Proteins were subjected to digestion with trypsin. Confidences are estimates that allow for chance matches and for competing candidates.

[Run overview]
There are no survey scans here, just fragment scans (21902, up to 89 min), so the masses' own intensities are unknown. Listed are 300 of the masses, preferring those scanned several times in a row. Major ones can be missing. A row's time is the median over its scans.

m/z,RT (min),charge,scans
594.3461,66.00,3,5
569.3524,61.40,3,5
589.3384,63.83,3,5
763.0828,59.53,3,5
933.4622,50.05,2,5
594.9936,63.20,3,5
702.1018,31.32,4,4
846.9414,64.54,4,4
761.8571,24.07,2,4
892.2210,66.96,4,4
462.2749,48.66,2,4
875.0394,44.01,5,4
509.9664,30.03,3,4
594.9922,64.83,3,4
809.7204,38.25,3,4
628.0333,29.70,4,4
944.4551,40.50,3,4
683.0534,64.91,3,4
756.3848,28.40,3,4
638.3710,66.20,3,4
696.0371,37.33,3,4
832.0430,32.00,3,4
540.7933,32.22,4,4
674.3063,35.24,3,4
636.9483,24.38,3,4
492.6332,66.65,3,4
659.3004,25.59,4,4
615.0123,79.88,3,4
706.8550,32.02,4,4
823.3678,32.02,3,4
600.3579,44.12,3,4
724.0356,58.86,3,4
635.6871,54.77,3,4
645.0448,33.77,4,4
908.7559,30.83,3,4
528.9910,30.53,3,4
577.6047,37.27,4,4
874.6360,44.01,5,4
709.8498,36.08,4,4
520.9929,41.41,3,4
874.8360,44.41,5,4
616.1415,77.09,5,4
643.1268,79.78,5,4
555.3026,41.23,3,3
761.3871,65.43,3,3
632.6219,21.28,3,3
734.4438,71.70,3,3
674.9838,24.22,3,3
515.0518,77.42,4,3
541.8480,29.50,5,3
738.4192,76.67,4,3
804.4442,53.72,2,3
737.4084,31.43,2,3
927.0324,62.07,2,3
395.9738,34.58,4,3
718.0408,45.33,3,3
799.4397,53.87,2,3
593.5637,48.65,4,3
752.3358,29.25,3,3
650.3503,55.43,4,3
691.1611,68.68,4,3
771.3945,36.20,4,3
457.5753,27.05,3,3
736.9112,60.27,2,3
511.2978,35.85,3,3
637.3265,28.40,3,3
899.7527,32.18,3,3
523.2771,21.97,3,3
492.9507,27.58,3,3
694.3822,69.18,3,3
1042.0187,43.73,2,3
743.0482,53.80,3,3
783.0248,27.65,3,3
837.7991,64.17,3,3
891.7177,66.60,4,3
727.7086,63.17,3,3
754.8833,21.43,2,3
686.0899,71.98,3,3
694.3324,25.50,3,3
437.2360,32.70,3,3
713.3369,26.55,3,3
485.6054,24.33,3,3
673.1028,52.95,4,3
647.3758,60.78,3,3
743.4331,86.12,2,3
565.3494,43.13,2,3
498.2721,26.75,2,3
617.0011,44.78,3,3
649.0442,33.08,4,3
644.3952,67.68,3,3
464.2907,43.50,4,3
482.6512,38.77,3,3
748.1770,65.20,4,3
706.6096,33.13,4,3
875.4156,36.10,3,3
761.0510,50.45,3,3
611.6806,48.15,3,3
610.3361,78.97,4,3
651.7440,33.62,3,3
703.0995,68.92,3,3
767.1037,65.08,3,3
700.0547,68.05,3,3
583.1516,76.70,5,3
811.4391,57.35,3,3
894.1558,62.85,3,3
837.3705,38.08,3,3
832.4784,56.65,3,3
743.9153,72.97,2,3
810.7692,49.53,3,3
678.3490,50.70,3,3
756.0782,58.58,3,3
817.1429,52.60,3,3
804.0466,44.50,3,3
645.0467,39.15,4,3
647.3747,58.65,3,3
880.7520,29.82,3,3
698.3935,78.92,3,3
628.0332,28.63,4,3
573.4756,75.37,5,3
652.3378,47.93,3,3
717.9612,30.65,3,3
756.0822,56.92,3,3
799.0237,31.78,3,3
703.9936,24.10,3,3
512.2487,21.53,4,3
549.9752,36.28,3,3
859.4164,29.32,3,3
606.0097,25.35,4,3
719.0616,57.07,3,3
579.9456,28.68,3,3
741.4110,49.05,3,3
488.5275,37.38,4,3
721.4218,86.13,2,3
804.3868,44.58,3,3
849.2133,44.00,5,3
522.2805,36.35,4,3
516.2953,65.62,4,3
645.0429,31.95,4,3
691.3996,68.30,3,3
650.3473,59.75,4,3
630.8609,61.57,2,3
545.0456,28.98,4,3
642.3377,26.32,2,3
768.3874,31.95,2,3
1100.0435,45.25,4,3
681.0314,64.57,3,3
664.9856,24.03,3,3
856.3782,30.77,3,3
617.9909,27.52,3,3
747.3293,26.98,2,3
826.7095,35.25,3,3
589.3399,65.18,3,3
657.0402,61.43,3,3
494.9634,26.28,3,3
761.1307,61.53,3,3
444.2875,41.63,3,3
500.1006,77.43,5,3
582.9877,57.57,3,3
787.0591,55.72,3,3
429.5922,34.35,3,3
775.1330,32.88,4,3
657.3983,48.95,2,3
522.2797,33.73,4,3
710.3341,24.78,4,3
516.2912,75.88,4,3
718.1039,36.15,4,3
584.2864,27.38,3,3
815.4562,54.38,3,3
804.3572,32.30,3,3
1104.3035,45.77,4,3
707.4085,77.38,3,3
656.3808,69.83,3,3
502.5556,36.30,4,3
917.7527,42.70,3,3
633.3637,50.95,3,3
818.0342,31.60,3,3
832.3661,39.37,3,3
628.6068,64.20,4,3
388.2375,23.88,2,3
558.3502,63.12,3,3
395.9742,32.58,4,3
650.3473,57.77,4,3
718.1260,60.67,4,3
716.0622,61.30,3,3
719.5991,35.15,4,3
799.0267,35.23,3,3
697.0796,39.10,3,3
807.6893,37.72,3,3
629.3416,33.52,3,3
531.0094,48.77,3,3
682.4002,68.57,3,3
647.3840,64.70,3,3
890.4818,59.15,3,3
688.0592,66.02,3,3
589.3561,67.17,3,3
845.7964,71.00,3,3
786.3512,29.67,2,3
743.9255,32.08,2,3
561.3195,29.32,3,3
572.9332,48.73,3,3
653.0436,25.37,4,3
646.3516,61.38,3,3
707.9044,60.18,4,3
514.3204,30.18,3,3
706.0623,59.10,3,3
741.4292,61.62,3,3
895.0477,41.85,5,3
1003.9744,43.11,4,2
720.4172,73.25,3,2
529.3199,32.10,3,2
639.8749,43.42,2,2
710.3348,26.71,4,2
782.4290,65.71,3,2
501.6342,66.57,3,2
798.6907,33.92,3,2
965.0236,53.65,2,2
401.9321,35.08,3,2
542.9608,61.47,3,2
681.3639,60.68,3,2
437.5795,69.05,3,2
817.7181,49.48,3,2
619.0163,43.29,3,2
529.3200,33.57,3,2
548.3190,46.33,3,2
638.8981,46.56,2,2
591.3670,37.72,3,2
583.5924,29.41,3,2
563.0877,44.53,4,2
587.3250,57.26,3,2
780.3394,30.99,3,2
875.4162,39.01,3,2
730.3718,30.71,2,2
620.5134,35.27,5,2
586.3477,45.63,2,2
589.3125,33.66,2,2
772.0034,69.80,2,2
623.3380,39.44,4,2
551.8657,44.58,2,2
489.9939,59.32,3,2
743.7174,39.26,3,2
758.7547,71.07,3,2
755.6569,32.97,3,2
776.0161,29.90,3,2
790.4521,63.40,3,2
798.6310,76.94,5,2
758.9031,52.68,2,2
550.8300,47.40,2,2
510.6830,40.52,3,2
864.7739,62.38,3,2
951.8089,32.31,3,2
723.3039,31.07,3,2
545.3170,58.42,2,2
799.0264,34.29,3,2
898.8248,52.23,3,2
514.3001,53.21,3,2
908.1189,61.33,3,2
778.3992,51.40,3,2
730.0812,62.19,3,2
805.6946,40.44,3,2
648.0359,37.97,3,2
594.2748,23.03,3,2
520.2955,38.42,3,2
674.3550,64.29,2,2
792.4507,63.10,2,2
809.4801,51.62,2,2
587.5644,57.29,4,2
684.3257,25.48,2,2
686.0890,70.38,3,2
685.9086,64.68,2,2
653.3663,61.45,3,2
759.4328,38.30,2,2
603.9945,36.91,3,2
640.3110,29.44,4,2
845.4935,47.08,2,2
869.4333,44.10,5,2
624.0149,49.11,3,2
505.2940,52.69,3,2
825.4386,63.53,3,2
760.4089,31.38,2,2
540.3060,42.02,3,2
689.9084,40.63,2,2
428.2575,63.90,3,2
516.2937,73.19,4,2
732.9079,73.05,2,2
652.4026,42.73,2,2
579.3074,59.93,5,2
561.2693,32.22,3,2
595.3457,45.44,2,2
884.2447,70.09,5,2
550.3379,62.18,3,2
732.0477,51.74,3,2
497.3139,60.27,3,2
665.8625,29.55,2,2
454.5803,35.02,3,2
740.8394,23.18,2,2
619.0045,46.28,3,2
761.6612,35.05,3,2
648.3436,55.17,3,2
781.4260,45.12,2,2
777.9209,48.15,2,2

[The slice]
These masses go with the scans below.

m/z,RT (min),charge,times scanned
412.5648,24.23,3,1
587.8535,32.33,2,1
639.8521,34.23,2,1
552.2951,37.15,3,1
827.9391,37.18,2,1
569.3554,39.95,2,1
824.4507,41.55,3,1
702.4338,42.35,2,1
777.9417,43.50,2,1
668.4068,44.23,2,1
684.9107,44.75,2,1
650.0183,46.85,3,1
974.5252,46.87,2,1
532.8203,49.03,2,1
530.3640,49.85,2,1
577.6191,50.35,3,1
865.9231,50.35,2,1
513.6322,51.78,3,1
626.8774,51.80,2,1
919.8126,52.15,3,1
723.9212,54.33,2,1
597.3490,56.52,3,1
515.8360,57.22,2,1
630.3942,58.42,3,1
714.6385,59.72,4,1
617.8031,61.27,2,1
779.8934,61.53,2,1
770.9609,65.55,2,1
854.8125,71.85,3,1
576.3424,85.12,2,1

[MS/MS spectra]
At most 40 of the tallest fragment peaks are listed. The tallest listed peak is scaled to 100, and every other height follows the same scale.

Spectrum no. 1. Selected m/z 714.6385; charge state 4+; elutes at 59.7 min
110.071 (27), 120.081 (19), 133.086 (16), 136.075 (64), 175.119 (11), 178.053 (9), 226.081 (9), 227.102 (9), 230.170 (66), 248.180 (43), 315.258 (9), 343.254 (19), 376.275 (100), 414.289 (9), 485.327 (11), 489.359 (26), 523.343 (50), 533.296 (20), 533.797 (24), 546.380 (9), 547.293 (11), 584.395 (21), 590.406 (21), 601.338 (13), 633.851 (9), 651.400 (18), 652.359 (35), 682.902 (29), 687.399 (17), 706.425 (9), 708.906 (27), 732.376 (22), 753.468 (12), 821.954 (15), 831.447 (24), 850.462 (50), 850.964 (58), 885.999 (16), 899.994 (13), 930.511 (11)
Sequences that fit:
- (+229.16)-IQLYVARDDLPEGVYNEQFK(+229.16) | 0.99
Peak assignments: F immonium = 120.081, Y immonium = 136.075, int PE = 227.102, cleaved tag = 230.170, a1 = 315.258, b1 = 343.254, y1 = 376.275, y2 = 523.343, b3 = 584.395, y3 = 651.400, b9++ = 652.359, b10++ = 708.906, b12++ = 821.954, b13++ = 850.462, b13++ isotope = 850.964, b14++ = 899.994

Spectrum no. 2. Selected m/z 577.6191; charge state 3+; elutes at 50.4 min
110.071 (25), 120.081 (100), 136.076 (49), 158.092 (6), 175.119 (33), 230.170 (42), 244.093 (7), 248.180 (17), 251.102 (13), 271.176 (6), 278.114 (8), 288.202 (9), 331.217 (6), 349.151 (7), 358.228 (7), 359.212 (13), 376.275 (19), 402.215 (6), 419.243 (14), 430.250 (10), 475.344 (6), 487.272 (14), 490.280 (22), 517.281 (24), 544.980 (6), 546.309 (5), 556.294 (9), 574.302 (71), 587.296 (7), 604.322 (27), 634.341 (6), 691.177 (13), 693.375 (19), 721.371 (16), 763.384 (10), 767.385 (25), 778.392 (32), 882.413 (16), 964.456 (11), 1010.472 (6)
Sequences that fit:
- (+229.16)-EASGFGADYNAMIR | 0.99
Peak assignments: F immonium = 120.081, Y immonium = 136.076, y1-NH3 = 158.092, y1 = 175.119, cleaved tag = 230.170, int GAD = 244.093, y2-NH3 = 271.176, int YN = 278.114, y2 = 288.202, a1 = 331.217, int YNA = 349.151, b1 = 359.212, y3-NH3 = 402.215, y3 = 419.243, b2 = 430.250, y4 = 490.280, b3 = 517.281, a4 = 546.309, b4-H2O = 556.294, b4 = 574.302, y5-NH3 = 587.296, y5 = 604.322, a5 = 693.375, b5 = 721.371, y6 = 767.385, b6 = 778.392, y7 = 882.413, b8 = 964.456, y9 = 1010.472

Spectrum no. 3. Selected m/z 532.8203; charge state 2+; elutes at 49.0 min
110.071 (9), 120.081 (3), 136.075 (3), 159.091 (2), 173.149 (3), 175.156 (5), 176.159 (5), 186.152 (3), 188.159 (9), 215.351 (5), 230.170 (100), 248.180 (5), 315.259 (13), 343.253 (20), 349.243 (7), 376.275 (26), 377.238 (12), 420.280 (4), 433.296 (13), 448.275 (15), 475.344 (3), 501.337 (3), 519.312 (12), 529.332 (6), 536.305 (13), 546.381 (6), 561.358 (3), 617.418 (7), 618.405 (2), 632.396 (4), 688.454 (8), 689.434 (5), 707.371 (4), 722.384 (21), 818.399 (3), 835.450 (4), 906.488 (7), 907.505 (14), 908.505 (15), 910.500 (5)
Sequences that fit: unassigned

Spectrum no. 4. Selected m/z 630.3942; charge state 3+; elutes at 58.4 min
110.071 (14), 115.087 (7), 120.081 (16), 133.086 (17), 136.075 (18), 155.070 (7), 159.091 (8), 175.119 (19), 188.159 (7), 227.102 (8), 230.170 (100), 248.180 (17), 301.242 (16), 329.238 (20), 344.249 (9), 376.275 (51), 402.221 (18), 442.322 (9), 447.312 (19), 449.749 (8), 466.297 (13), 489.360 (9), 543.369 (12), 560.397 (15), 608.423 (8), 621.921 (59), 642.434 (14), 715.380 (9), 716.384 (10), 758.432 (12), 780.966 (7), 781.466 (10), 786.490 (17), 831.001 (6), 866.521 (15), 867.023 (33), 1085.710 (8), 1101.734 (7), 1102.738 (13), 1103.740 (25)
Sequences that fit:
- (+229.16)-VLTVFGTRPEAIK(+229.16) | 0.99
Peak assignments: F immonium = 120.081, cleaved tag = 230.170, a1 = 301.242, b1 = 329.238, y1 = 376.275, b2 = 442.322, y2 = 489.360, b3 = 543.369, y3 = 560.397, b4 = 642.434, y12++ = 780.966, y12++ isotope = 781.466, y5 = 786.490

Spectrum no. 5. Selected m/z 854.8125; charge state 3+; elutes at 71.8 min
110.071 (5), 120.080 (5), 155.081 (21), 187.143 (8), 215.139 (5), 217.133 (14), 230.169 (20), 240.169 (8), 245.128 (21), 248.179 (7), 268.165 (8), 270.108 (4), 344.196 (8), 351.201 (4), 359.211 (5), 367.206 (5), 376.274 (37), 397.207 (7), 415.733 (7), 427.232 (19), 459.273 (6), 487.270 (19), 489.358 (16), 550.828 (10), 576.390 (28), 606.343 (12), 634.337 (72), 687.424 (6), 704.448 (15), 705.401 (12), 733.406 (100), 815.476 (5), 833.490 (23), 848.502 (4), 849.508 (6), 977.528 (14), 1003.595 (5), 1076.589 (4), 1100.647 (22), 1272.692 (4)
Sequences that fit:
- (+229.16)-EGAFVPFVTLGDPGIEQSLK(+229.16) | 0.99
Peak assignments: F immonium = 120.080, int PG = 155.081, int TL-CO = 187.143, int TL = 215.139, int PF-CO = 217.133, cleaved tag = 230.169, int PF = 245.128, int PGI = 268.165, int GDP = 270.108, int FVP = 344.196, b1 = 359.211, y1 = 376.274, int PGIE = 397.207, a3 = 459.273, b3 = 487.270, y2 = 489.358, y8++ = 550.828, y3 = 576.390, a4 = 606.343, b4 = 634.337, y4-NH3 = 687.424, y4 = 704.448, b5 = 733.406, y5-H2O = 815.476, y5 = 833.490, b7 = 977.528, y7 = 1003.595, b8 = 1076.589, y8 = 1100.647, y10 = 1272.692

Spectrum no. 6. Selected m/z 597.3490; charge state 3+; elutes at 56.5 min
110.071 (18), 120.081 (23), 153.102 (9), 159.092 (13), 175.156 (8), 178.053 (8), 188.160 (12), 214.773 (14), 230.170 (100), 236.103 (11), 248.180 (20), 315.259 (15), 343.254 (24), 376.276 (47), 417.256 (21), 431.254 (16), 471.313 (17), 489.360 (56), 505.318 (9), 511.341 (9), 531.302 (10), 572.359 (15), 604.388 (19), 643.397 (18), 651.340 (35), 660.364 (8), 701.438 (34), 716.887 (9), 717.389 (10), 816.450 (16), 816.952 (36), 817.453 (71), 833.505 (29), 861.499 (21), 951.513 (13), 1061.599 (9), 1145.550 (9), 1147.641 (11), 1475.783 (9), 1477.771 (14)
Sequences that fit: no peptide assigned

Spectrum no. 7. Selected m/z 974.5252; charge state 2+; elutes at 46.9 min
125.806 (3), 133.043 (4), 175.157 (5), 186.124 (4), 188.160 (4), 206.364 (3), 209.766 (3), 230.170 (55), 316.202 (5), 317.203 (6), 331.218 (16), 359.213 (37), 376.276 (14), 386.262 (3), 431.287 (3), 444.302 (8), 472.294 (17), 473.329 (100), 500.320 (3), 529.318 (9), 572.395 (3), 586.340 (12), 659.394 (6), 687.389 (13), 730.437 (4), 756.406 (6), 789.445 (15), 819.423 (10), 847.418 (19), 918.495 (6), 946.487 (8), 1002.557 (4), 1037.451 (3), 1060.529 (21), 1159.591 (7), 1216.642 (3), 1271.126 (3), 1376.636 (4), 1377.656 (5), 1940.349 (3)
Sequences that fit:
- (+229.16)-ELGGTC(+57.02)VNVGC(+57.02)VPK(+229.16) | 0.99
Peak assignments: C(cam) immonium = 133.043, cleaved tag = 230.170, a1 = 331.218, b1 = 359.213, y1 = 376.276, a2 = 444.302, b2 = 472.294, y2 = 473.329, b3 = 529.318, y3 = 572.395, b4 = 586.340, a5 = 659.394, b5 = 687.389, y5 = 789.445, a6 = 819.423, b6 = 847.418, a7 = 918.495, b7 = 946.487, y7 = 1002.557, b8 = 1060.529, b9 = 1159.591, b11 = 1376.636

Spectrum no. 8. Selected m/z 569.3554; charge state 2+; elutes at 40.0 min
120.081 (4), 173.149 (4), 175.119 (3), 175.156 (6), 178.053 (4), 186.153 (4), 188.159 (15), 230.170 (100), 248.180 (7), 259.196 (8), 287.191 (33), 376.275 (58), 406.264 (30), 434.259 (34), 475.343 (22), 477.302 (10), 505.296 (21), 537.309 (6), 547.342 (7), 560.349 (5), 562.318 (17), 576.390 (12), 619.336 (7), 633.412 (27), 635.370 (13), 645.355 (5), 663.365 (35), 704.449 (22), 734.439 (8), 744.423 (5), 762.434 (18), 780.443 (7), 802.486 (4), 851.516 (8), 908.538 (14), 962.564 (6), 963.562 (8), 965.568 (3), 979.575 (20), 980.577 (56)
Sequences that fit:
- (+229.16)-GFAGTVK(+229.16) | 0.99
Peak assignments: F immonium = 120.081, cleaved tag = 230.170, a1 = 259.196, b1 = 287.191, y1 = 376.275, a2 = 406.264, b2 = 434.259, y2 = 475.343, a3 = 477.302, b3 = 505.296, precursor-H2O++ = 560.349, b4 = 562.318, y3 = 576.390, y4 = 633.412, a5 = 635.370, b5-H2O = 645.355, b5 = 663.365, y5 = 704.449, a6 = 734.439, b6-H2O = 744.423, b6 = 762.434, y6 = 851.516

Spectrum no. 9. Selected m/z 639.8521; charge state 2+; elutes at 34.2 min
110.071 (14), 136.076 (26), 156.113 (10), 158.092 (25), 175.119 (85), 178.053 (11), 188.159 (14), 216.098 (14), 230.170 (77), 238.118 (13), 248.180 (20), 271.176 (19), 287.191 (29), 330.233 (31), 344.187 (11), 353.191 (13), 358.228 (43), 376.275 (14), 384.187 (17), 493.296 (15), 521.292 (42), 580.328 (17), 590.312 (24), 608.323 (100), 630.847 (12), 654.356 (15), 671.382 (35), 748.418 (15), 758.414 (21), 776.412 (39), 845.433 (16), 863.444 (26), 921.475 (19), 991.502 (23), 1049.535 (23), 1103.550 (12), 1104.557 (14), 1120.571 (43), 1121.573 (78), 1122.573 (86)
Sequences that fit:
- (+229.16)-GAYSPASQIR | 0.99
Peak assignments: Y immonium = 136.076, y1-NH3 = 158.092, y1 = 175.119, int SQ = 216.098, cleaved tag = 230.170, y2-NH3 = 271.176, b1 = 287.191, a2 = 330.233, b2 = 358.228, int PASQ = 384.187, a3 = 493.296, b3 = 521.292, a4 = 580.328, b4-H2O = 590.312, b4 = 608.323, precursor-H2O++ = 630.847, y6-NH3 = 654.356, y6 = 671.382, a6 = 748.418, y7 = 758.414, b6 = 776.412, b7-H2O = 845.433, b7 = 863.444, y8 = 921.475, b8 = 991.502

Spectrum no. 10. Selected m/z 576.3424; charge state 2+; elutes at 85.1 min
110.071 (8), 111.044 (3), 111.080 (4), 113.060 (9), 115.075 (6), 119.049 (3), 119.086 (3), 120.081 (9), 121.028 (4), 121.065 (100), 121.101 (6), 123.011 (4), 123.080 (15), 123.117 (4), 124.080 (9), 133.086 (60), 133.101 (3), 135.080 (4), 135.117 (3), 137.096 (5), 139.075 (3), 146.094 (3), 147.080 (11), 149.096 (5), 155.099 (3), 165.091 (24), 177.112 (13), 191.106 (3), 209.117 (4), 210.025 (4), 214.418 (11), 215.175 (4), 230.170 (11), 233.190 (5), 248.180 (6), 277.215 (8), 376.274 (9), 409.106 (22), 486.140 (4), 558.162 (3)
Sequences that fit: not identified

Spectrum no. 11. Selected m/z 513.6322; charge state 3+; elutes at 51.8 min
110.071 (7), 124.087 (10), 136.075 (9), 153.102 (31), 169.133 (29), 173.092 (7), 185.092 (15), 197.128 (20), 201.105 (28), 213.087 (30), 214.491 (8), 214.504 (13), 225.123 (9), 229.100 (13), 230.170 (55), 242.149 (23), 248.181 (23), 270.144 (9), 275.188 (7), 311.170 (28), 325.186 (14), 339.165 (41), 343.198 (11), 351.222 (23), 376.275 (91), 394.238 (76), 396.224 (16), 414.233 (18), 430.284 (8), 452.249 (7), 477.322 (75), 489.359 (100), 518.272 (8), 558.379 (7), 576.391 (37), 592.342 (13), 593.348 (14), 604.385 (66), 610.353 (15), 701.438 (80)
Sequences that fit:
- LQTAPVPMPDLK(+229.16) | 0.99
Peak assignments: int PV-CO = 169.133, int TA = 173.092, int PD-CO = 185.092, int PV = 197.128, int PM-CO = 201.105, int PD = 213.087, b2-NH3 = 225.123, int PM = 229.100, cleaved tag = 230.170, b2 = 242.149, int TAP = 270.144, b3-H2O = 325.186, b3 = 343.198, y4++ = 351.222, y1 = 376.275, b4-H2O = 396.224, b4 = 414.233, y2 = 489.359, b6-H2O = 592.342, y3 = 604.385, b6 = 610.353, y4 = 701.438

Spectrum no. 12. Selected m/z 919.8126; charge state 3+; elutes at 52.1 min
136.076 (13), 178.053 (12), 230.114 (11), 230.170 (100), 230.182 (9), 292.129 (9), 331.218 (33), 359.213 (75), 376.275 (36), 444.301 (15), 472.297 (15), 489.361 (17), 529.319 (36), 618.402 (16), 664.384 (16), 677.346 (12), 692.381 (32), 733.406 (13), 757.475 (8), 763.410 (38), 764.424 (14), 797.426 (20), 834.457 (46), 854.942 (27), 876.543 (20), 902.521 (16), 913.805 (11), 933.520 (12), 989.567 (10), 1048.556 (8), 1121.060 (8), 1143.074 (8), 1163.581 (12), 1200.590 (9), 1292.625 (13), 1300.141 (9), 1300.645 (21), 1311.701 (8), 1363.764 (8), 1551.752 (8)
Sequences that fit:
- (+229.16)-ELGYAAVDDETTQQTMRELK(+229.16) as its M+1 isotope | 0.99
Peak assignments: Y immonium = 136.076, int TQ = 230.114, cleaved tag = 230.170, int GYA = 292.129, a1 = 331.218, b1 = 359.213, y1 = 376.275, a2 = 444.301, b2 = 472.297, y2 = 489.361, b3 = 529.319, y3 = 618.402, a4 = 664.384, b4 = 692.381, y4-NH3 = 757.475, y11++ = 797.426, b6 = 834.457, y12++ = 854.942, precursor-NH3+++ = 913.805, b7 = 933.520, y6-NH3 = 989.567, b8 = 1048.556, y18++ = 1143.074, b9 = 1163.581, b10 = 1292.625, y9 = 1363.764

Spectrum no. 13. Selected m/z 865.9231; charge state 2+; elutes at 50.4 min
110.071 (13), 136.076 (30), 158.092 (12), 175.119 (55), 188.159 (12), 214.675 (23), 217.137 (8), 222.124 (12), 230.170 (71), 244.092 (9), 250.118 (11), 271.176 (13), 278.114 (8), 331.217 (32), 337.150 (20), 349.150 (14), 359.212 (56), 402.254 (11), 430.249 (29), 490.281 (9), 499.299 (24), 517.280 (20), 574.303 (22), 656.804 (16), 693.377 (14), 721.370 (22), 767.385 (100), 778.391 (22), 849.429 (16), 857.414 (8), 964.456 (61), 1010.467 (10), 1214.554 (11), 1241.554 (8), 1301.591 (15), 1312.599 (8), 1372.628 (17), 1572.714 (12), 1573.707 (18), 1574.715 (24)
Same neutral mass as scan 2, at another charge and at about the same time. The peaks in common include scan 2's b4, b5, b6, b8, y1, y4, y6 and y9.
Sequences that fit:
- (+229.16)-EASGFGADYNAMIR | 0.99
Peak assignments: Y immonium = 136.076, y1-NH3 = 158.092, y1 = 175.119, cleaved tag = 230.170, int GAD = 244.092, int YN-CO = 250.118, y2-NH3 = 271.176, int YN = 278.114, a1 = 331.217, int YNA = 349.150, b1 = 359.212, a2 = 402.254, b2 = 430.249, y4 = 490.281, b3 = 517.280, b4 = 574.303, a5 = 693.377, b5 = 721.370, y6 = 767.385, b6 = 778.391, b7 = 849.429, precursor-NH3++ = 857.414, b8 = 964.456, y9 = 1010.467, y11 = 1214.554, b10 = 1241.554, y12 = 1301.591, b11 = 1312.599, y13 = 1372.628

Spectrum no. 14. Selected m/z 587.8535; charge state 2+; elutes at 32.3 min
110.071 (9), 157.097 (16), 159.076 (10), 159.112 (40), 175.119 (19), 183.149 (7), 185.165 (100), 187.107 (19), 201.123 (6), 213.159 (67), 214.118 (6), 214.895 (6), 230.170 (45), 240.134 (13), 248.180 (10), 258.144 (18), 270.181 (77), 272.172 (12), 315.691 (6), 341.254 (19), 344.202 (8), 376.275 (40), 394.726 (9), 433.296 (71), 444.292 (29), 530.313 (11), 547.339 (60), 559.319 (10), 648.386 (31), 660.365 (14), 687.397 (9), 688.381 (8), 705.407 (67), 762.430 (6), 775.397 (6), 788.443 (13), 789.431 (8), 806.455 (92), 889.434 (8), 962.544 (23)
Sequences that fit:
- LVGVTGTNGK(+229.16) | 0.99
Peak assignments: int VG = 157.097, int TG = 159.076, a2 = 185.165, int VT = 201.123, b2 = 213.159, cleaved tag = 230.170, int GVT-H2O = 240.134, int GVT = 258.144, b3 = 270.181, y5-H2O++ = 344.202, y1 = 376.275, y6-H2O++ = 394.726, y2 = 433.296, y3-NH3 = 530.313, y3 = 547.339, y4 = 648.386, y5-H2O = 687.397, y5-NH3 = 688.381, y5 = 705.407, y6-H2O = 788.443, y6-NH3 = 789.431, y6 = 806.455, y8 = 962.544

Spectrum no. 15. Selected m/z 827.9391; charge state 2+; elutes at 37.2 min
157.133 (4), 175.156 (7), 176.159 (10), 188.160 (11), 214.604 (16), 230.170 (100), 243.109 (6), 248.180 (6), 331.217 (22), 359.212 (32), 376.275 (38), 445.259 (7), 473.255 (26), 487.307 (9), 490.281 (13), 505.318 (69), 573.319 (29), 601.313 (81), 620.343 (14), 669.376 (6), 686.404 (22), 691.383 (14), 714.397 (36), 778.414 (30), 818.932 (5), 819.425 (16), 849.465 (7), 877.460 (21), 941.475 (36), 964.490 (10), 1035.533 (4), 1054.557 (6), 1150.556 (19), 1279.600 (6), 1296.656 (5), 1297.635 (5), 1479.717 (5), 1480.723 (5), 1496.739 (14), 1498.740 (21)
Sequences that fit:
- (+229.16)-ENQIYSADEK(+229.16) | 0.99
Peak assignments: cleaved tag = 230.170, int NQ = 243.109, a1 = 331.217, b1 = 359.212, y1 = 376.275, a2 = 445.259, b2 = 473.255, y2-H2O = 487.307, y2 = 505.318, a3 = 573.319, b3 = 601.313, y3 = 620.343, a4 = 686.404, y4 = 691.383, b4 = 714.397, y5 = 778.414, precursor-H2O++ = 818.932, precursor-NH3++ = 819.425, a5 = 849.465, b5 = 877.460, y6 = 941.475, b6 = 964.490, b7 = 1035.533, y7 = 1054.557, b8 = 1150.556, b9 = 1279.600, y9 = 1296.656

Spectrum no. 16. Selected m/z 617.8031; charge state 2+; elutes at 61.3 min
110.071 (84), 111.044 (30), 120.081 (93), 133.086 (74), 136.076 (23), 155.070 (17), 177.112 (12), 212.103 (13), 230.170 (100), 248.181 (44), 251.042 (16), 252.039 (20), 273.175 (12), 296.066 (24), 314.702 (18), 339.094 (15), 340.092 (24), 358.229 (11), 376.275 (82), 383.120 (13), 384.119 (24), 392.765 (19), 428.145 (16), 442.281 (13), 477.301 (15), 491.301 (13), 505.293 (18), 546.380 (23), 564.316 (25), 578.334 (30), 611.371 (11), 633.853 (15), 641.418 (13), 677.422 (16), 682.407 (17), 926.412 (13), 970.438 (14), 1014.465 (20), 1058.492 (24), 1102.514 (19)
Sequences that fit: none found

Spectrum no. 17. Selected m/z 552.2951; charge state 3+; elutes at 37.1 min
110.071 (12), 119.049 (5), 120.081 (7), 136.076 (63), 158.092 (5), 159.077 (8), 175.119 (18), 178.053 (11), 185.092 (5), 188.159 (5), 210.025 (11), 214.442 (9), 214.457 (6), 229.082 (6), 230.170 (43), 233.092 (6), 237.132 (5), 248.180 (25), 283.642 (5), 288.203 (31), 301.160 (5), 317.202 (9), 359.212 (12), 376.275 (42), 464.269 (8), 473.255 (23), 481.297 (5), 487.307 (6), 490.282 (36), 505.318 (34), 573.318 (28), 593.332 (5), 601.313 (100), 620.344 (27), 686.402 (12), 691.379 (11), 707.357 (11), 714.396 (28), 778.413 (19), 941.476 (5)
The same neutral mass as scan 15, at another charge and at about the same time. Recurring here: scan 15's b3, b4, y1, y2, y3, y4, y5 and y6.
Sequences that fit:
- (+229.16)-ENQIYSADEK(+229.16) | 0.99
Peak assignments: Y immonium = 136.076, int SA = 159.077, cleaved tag = 230.170, b1 = 359.212, y1 = 376.275, b2 = 473.255, y2-H2O = 487.307, y2 = 505.318, a3 = 573.318, b3 = 601.313, y3 = 620.344, a4 = 686.402, y4 = 691.379, b4 = 714.396, y5 = 778.413, y6 = 941.476

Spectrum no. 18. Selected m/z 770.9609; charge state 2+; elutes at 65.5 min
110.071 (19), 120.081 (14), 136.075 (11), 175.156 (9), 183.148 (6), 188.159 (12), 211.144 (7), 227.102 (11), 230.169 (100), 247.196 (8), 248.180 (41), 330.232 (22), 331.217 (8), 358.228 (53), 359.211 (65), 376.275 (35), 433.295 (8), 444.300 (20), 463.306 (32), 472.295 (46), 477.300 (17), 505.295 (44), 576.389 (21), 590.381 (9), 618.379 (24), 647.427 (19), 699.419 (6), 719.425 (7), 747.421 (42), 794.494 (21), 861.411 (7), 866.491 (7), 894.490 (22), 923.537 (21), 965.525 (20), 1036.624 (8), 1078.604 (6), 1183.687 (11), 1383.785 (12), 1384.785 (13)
Sequences that fit:
- (+229.16)-QFIEFALSK(+229.16) | 0.99
Peak assignments: F immonium = 120.081, cleaved tag = 230.169, a1 = 330.232, b1 = 358.228, y1 = 376.275, y2 = 463.306, a2 = 477.300, b2 = 505.295, y3 = 576.389, a3 = 590.381, b3 = 618.379, y4 = 647.427, a4 = 719.425, b4 = 747.421, y5 = 794.494, a5 = 866.491, b5 = 894.490, y6 = 923.537, b6 = 965.525, y7 = 1036.624, b7 = 1078.604, y8 = 1183.687

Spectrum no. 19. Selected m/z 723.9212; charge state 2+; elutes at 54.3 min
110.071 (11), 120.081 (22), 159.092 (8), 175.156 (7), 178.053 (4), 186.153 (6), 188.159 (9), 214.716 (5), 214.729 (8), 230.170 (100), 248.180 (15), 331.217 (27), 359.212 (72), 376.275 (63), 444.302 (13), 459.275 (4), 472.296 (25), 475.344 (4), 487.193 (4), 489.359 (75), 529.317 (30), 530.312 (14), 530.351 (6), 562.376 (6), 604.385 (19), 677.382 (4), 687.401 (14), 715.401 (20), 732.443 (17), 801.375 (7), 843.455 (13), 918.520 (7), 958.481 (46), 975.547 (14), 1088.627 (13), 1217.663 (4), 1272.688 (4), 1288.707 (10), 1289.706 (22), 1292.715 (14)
Sequences that fit:
- (+229.16)-ELGWQDIK(+229.16) | 0.99
Peak assignments: W immonium = 159.092, cleaved tag = 230.170, a1 = 331.217, b1 = 359.212, y1 = 376.275, a2 = 444.302, b2 = 472.296, int GWQD = 487.193, y2 = 489.359, b3 = 529.317, y3 = 604.385, a4 = 687.401, b4 = 715.401, y4 = 732.443, b5 = 843.455, y5 = 918.520, b6 = 958.481, y6 = 975.547, y7 = 1088.627

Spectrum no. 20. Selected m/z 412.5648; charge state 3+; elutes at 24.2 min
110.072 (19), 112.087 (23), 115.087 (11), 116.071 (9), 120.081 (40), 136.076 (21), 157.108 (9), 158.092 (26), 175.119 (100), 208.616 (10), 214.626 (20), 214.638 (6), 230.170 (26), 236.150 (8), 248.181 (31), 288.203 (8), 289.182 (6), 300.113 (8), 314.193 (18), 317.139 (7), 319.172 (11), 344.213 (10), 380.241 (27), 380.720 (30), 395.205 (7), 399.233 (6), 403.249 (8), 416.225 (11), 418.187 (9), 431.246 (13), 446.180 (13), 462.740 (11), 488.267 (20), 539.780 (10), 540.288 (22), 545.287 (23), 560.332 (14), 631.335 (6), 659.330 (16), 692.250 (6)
Sequences that fit: no reliable match

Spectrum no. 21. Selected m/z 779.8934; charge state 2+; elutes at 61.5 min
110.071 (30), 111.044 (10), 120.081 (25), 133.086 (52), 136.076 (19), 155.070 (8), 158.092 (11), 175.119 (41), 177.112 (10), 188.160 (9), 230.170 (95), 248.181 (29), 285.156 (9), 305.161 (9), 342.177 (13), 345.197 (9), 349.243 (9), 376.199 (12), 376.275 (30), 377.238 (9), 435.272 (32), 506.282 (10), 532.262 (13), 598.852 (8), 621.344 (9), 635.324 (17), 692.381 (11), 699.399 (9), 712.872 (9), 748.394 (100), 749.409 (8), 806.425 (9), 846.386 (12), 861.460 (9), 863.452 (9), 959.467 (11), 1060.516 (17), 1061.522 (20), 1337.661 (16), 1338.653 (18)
Sequences that fit:
- (+229.16)-FEELNM(+15.99)DLFR | 0.75
Peak assignments: F immonium = 120.081, y1-NH3 = 158.092, y1 = 175.119, cleaved tag = 230.170, y2-NH3 = 305.161, a1 = 349.243, b1 = 377.238, y3 = 435.272, b2 = 506.282, b3 = 635.324, b7-CH4SO = 1060.516, b7-CH4SO isotope = 1061.522

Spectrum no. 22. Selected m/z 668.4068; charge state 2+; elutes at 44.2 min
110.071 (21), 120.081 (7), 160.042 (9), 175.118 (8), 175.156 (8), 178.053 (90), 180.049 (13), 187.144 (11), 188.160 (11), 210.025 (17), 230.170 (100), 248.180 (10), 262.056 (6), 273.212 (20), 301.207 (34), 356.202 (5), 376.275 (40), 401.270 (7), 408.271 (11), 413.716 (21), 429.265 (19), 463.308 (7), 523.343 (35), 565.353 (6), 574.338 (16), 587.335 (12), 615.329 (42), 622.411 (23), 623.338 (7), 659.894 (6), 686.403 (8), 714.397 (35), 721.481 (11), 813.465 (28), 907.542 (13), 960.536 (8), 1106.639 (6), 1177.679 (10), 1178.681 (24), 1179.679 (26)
Sequences that fit:
- (+229.16)-AQGEVVFK(+229.16) | 0.99
Peak assignments: F immonium = 120.081, cleaved tag = 230.170, a1 = 273.212, b1 = 301.207, y1 = 376.275, a2 = 401.270, b2 = 429.265, y2 = 523.343, a4 = 587.335, b4 = 615.329, y3 = 622.411, precursor-NH3++ = 659.894, a5 = 686.403, b5 = 714.397, y4 = 721.481, b6 = 813.465, y6 = 907.542, b7 = 960.536

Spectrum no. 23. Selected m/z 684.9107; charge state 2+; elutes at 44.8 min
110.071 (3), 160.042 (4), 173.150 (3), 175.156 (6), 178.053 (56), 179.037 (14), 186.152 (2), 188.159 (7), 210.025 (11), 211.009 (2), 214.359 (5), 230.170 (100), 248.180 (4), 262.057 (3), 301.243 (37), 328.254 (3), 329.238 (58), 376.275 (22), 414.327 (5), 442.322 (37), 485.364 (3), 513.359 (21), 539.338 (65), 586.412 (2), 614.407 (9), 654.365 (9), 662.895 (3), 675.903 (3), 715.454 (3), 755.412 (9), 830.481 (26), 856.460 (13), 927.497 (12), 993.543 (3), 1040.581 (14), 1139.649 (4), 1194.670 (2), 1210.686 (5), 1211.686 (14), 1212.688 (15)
Sequences that fit:
- (+229.16)-VLATTDYK(+229.16) | 0.99
Peak assignments: cleaved tag = 230.170, a1 = 301.243, b1 = 329.238, y1 = 376.275, a2 = 414.327, b2 = 442.322, a3 = 485.364, b3 = 513.359, y2 = 539.338, a4 = 586.412, b4 = 614.407, y3 = 654.365, precursor-H2O++ = 675.903, b5 = 715.454, y4 = 755.412, b6 = 830.481, y5 = 856.460, y6 = 927.497, b7 = 993.543, y7 = 1040.581

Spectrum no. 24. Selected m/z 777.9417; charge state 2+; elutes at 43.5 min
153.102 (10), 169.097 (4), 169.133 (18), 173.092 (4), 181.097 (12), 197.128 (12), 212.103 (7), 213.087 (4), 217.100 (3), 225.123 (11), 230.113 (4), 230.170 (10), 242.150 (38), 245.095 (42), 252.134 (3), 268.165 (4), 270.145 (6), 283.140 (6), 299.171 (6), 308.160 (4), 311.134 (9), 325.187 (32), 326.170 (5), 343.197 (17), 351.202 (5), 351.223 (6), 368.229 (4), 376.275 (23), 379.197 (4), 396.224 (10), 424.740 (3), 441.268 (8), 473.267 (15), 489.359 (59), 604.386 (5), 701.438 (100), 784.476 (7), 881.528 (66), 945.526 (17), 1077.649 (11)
Against scan 11, the neutral mass is about 15.99 Da heavier. Recurring here: scan 11's b2, b3, y1, y2, y3 and y4.
Sequences that fit:
- LQTAPVPM(+15.99)PDLK(+229.16) | 0.99
Peak assignments: int AP = 169.097, int PV-CO = 169.133, int TA = 173.092, int PV = 197.128, int QT-H2O = 212.103, int PD = 213.087, int PM(+15.99)-CO = 217.100, b2-NH3 = 225.123, int QT = 230.113, cleaved tag = 230.170, b2 = 242.150, int PM(+15.99) = 245.095, int TAP-H2O = 252.134, int APV = 268.165, int TAP = 270.145, b3-H2O = 325.187, b3-NH3 = 326.170, b3 = 343.197, y1 = 376.275, b4-H2O = 396.224, y6-CH4SO++ = 441.268, y6++ = 473.267, y2 = 489.359, y3 = 604.386, y4 = 701.438, y5-CH4SO = 784.476, y6-CH4SO = 881.528, y6 = 945.526, y8-CH4SO = 1077.649

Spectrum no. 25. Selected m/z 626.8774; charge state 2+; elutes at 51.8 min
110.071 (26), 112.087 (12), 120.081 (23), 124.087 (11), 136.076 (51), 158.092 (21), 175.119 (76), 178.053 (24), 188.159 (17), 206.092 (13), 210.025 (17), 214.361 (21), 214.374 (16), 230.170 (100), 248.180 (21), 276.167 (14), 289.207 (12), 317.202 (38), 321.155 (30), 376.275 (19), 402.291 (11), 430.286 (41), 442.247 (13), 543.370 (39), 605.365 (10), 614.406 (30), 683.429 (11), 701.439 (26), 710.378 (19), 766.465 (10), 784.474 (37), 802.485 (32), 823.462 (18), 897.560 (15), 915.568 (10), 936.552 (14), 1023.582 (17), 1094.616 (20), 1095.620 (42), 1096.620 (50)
Sequences that fit:
- (+229.16)-SLIASTLYR | 0.99
Peak assignments: R-NH3 immonium = 112.087, Y immonium = 136.076, y1-NH3 = 158.092, y1 = 175.119, cleaved tag = 230.170, a1 = 289.207, b1 = 317.202, y2-NH3 = 321.155, a2 = 402.291, b2 = 430.286, b3 = 543.370, b4 = 614.406, b5-H2O = 683.429, b5 = 701.439, y6 = 710.378, b6-H2O = 784.474, b6 = 802.485, y7 = 823.462, b7-H2O = 897.560, b7 = 915.568, y8 = 936.552

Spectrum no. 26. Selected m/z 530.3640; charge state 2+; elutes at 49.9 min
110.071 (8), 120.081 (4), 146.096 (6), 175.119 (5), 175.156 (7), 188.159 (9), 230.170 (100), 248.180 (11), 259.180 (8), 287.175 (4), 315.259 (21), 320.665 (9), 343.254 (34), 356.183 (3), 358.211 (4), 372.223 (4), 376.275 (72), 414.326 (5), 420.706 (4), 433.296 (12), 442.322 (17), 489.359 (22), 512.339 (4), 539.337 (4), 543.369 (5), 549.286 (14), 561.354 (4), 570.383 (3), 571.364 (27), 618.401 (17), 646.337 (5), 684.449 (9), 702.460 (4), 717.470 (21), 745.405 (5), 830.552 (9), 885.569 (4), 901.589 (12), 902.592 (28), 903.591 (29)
Sequences that fit: no confident match

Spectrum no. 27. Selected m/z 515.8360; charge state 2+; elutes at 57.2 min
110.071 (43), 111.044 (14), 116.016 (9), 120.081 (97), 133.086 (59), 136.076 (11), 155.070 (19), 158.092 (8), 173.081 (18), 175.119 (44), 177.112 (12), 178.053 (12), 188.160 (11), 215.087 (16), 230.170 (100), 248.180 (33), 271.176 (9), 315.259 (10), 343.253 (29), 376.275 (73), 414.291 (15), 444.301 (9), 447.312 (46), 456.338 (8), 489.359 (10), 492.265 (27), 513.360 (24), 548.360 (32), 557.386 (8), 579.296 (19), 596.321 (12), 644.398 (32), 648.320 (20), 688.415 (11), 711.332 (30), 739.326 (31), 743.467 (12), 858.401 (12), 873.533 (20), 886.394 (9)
Sequences that fit:
- (+229.16)-LAVMVLR | 0.98
Peak assignments: y1-NH3 = 158.092, y1 = 175.119, cleaved tag = 230.170, y2-NH3 = 271.176, a1 = 315.259, b1 = 343.253, b2 = 414.291, b3 = 513.360, b4 = 644.398, y6 = 688.415, b5 = 743.467

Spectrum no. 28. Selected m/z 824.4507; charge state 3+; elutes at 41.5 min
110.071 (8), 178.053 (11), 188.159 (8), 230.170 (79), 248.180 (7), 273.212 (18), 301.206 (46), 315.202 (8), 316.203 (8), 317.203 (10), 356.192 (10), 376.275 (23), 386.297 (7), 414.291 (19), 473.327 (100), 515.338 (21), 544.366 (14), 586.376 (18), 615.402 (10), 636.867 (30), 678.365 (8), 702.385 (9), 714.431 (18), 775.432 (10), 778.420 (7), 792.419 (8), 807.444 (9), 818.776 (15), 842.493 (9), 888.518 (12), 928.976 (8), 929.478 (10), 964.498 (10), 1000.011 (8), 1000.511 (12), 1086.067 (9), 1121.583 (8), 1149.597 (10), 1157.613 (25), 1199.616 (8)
Sequences that fit:
- (+229.16)-ALTAQQNGADRVELC(+57.02)AAPK(+229.16) | 0.99
Peak assignments: cleaved tag = 230.170, a1 = 273.212, b1 = 301.206, y1 = 376.275, a2 = 386.297, b2 = 414.291, y2 = 473.327, b3 = 515.338, y3 = 544.366, b4 = 586.376, y4 = 615.402, y9++ = 636.867, b11++ = 678.365, b5 = 714.431, y5 = 775.432, b13++ = 792.419, precursor-NH3+++ = 818.776, b6 = 842.493, y6 = 888.518, b15++ = 928.976, b15++ isotope = 929.478, b16++ = 964.498, b17++ = 1000.011, b17++ isotope = 1000.511, y18++ = 1086.067, b10 = 1199.616

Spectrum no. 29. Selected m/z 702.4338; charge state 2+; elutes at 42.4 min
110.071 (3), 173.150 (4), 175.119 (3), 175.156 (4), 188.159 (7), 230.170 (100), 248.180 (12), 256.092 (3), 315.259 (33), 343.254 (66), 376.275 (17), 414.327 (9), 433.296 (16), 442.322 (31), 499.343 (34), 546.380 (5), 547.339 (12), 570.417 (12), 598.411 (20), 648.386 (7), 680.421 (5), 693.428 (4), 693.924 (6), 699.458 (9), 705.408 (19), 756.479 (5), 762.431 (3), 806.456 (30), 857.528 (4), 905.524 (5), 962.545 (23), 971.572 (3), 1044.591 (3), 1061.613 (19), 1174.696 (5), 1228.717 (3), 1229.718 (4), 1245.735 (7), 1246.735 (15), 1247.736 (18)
Against scan 14, this peptide measures about 229.16 Da heavier. Shared peaks include scan 14's y1, y2, y3, y4, y5, y6 and y8. Shifted by that mass: that scan's b2 to 442.322, b3 to 499.343.
Sequences that fit:
- (+229.16)-LVGVTGTNGK(+229.16) | 0.99
Peak assignments: cleaved tag = 230.170, a1 = 315.259, b1 = 343.254, y1 = 376.275, a2 = 414.327, y2 = 433.296, b2 = 442.322, b3 = 499.343, y3 = 547.339, a4 = 570.417, b4 = 598.411, y4 = 648.386, precursor-H2O++ = 693.428, precursor-NH3++ = 693.924, b5 = 699.458, y5 = 705.408, b6 = 756.479, y6 = 806.456, b7 = 857.528, y7 = 905.524, y8 = 962.545, b8 = 971.572, y9-NH3 = 1044.591, y9 = 1061.613

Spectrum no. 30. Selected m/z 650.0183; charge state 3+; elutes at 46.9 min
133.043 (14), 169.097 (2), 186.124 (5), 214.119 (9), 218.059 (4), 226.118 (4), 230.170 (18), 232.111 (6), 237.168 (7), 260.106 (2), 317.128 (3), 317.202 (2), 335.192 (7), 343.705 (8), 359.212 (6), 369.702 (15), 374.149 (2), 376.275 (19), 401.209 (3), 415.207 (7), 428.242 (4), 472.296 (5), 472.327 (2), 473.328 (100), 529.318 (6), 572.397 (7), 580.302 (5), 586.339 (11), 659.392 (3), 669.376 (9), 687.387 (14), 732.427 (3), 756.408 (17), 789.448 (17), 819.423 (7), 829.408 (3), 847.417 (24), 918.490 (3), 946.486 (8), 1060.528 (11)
The same neutral mass as scan 7, in a different charge state and at about the same time. Recurring here: that scan's b5, b6, b7, b8, y1, y2, y3 and y5.
Sequences that fit:
- (+229.16)-ELGGTC(+57.02)VNVGC(+57.02)VPK(+229.16) | 0.99
Peak assignments: C(cam) immonium = 133.043, int VN-CO = 186.124, int VN = 214.119, int GC(+57.02) = 218.059, cleaved tag = 230.170, int C(+57.02)V-CO = 232.111, y2++ = 237.168, int C(+57.02)V = 260.106, int VGC(+57.02) = 317.128, b1 = 359.212, int C(+57.02)VN = 374.149, y1 = 376.275, b2 = 472.296, y2 = 473.328, b3 = 529.318, y3 = 572.397, b4 = 586.339, a5 = 659.392, b5-H2O = 669.376, b5 = 687.387, y4 = 732.427, y5 = 789.448, a6 = 819.423, b6-H2O = 829.408, b6 = 847.417, a7 = 918.490, b7 = 946.486, b8 = 1060.528

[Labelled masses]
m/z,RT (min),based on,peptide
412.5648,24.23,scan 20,unlabelled
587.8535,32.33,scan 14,LVGVTGTNGK(+229.16)
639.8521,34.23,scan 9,(+229.16)-GAYSPASQIR
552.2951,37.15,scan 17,(+229.16)-ENQIYSADEK(+229.16)
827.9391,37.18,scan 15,(+229.16)-ENQIYSADEK(+229.16)
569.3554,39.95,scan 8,(+229.16)-GFAGTVK(+229.16)
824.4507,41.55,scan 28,(+229.16)-ALTAQQNGADRVELC(+57.02)AAPK(+229.16)
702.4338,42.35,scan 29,(+229.16)-LVGVTGTNGK(+229.16)
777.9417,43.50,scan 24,LQTAPVPM(+15.99)PDLK(+229.16)
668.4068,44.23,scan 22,(+229.16)-AQGEVVFK(+229.16)
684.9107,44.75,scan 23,(+229.16)-VLATTDYK(+229.16)
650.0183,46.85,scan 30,(+229.16)-ELGGTC(+57.02)VNVGC(+57.02)VPK(+229.16)
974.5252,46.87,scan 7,(+229.16)-ELGGTC(+57.02)VNVGC(+57.02)VPK(+229.16)
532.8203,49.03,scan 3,unlabelled
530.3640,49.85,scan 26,unlabelled
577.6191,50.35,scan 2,(+229.16)-EASGFGADYNAMIR
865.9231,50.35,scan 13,(+229.16)-EASGFGADYNAMIR
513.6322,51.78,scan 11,LQTAPVPMPDLK(+229.16)
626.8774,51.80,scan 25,(+229.16)-SLIASTLYR
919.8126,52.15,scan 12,(+229.16)-ELGYAAVDDETTQQTMRELK(+229.16) as its M+1 isotope
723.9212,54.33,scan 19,(+229.16)-ELGWQDIK(+229.16)
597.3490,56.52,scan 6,unlabelled
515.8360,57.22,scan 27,(+229.16)-LAVMVLR
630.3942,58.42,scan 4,(+229.16)-VLTVFGTRPEAIK(+229.16)
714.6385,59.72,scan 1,(+229.16)-IQLYVARDDLPEGVYNEQFK(+229.16)
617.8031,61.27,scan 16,unlabelled
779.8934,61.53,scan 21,(+229.16)-FEELNM(+15.99)DLFR (uncertain)
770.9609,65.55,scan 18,(+229.16)-QFIEFALSK(+229.16)
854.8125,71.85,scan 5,(+229.16)-EGAFVPFVTLGDPGIEQSLK(+229.16)
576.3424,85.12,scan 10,unlabelled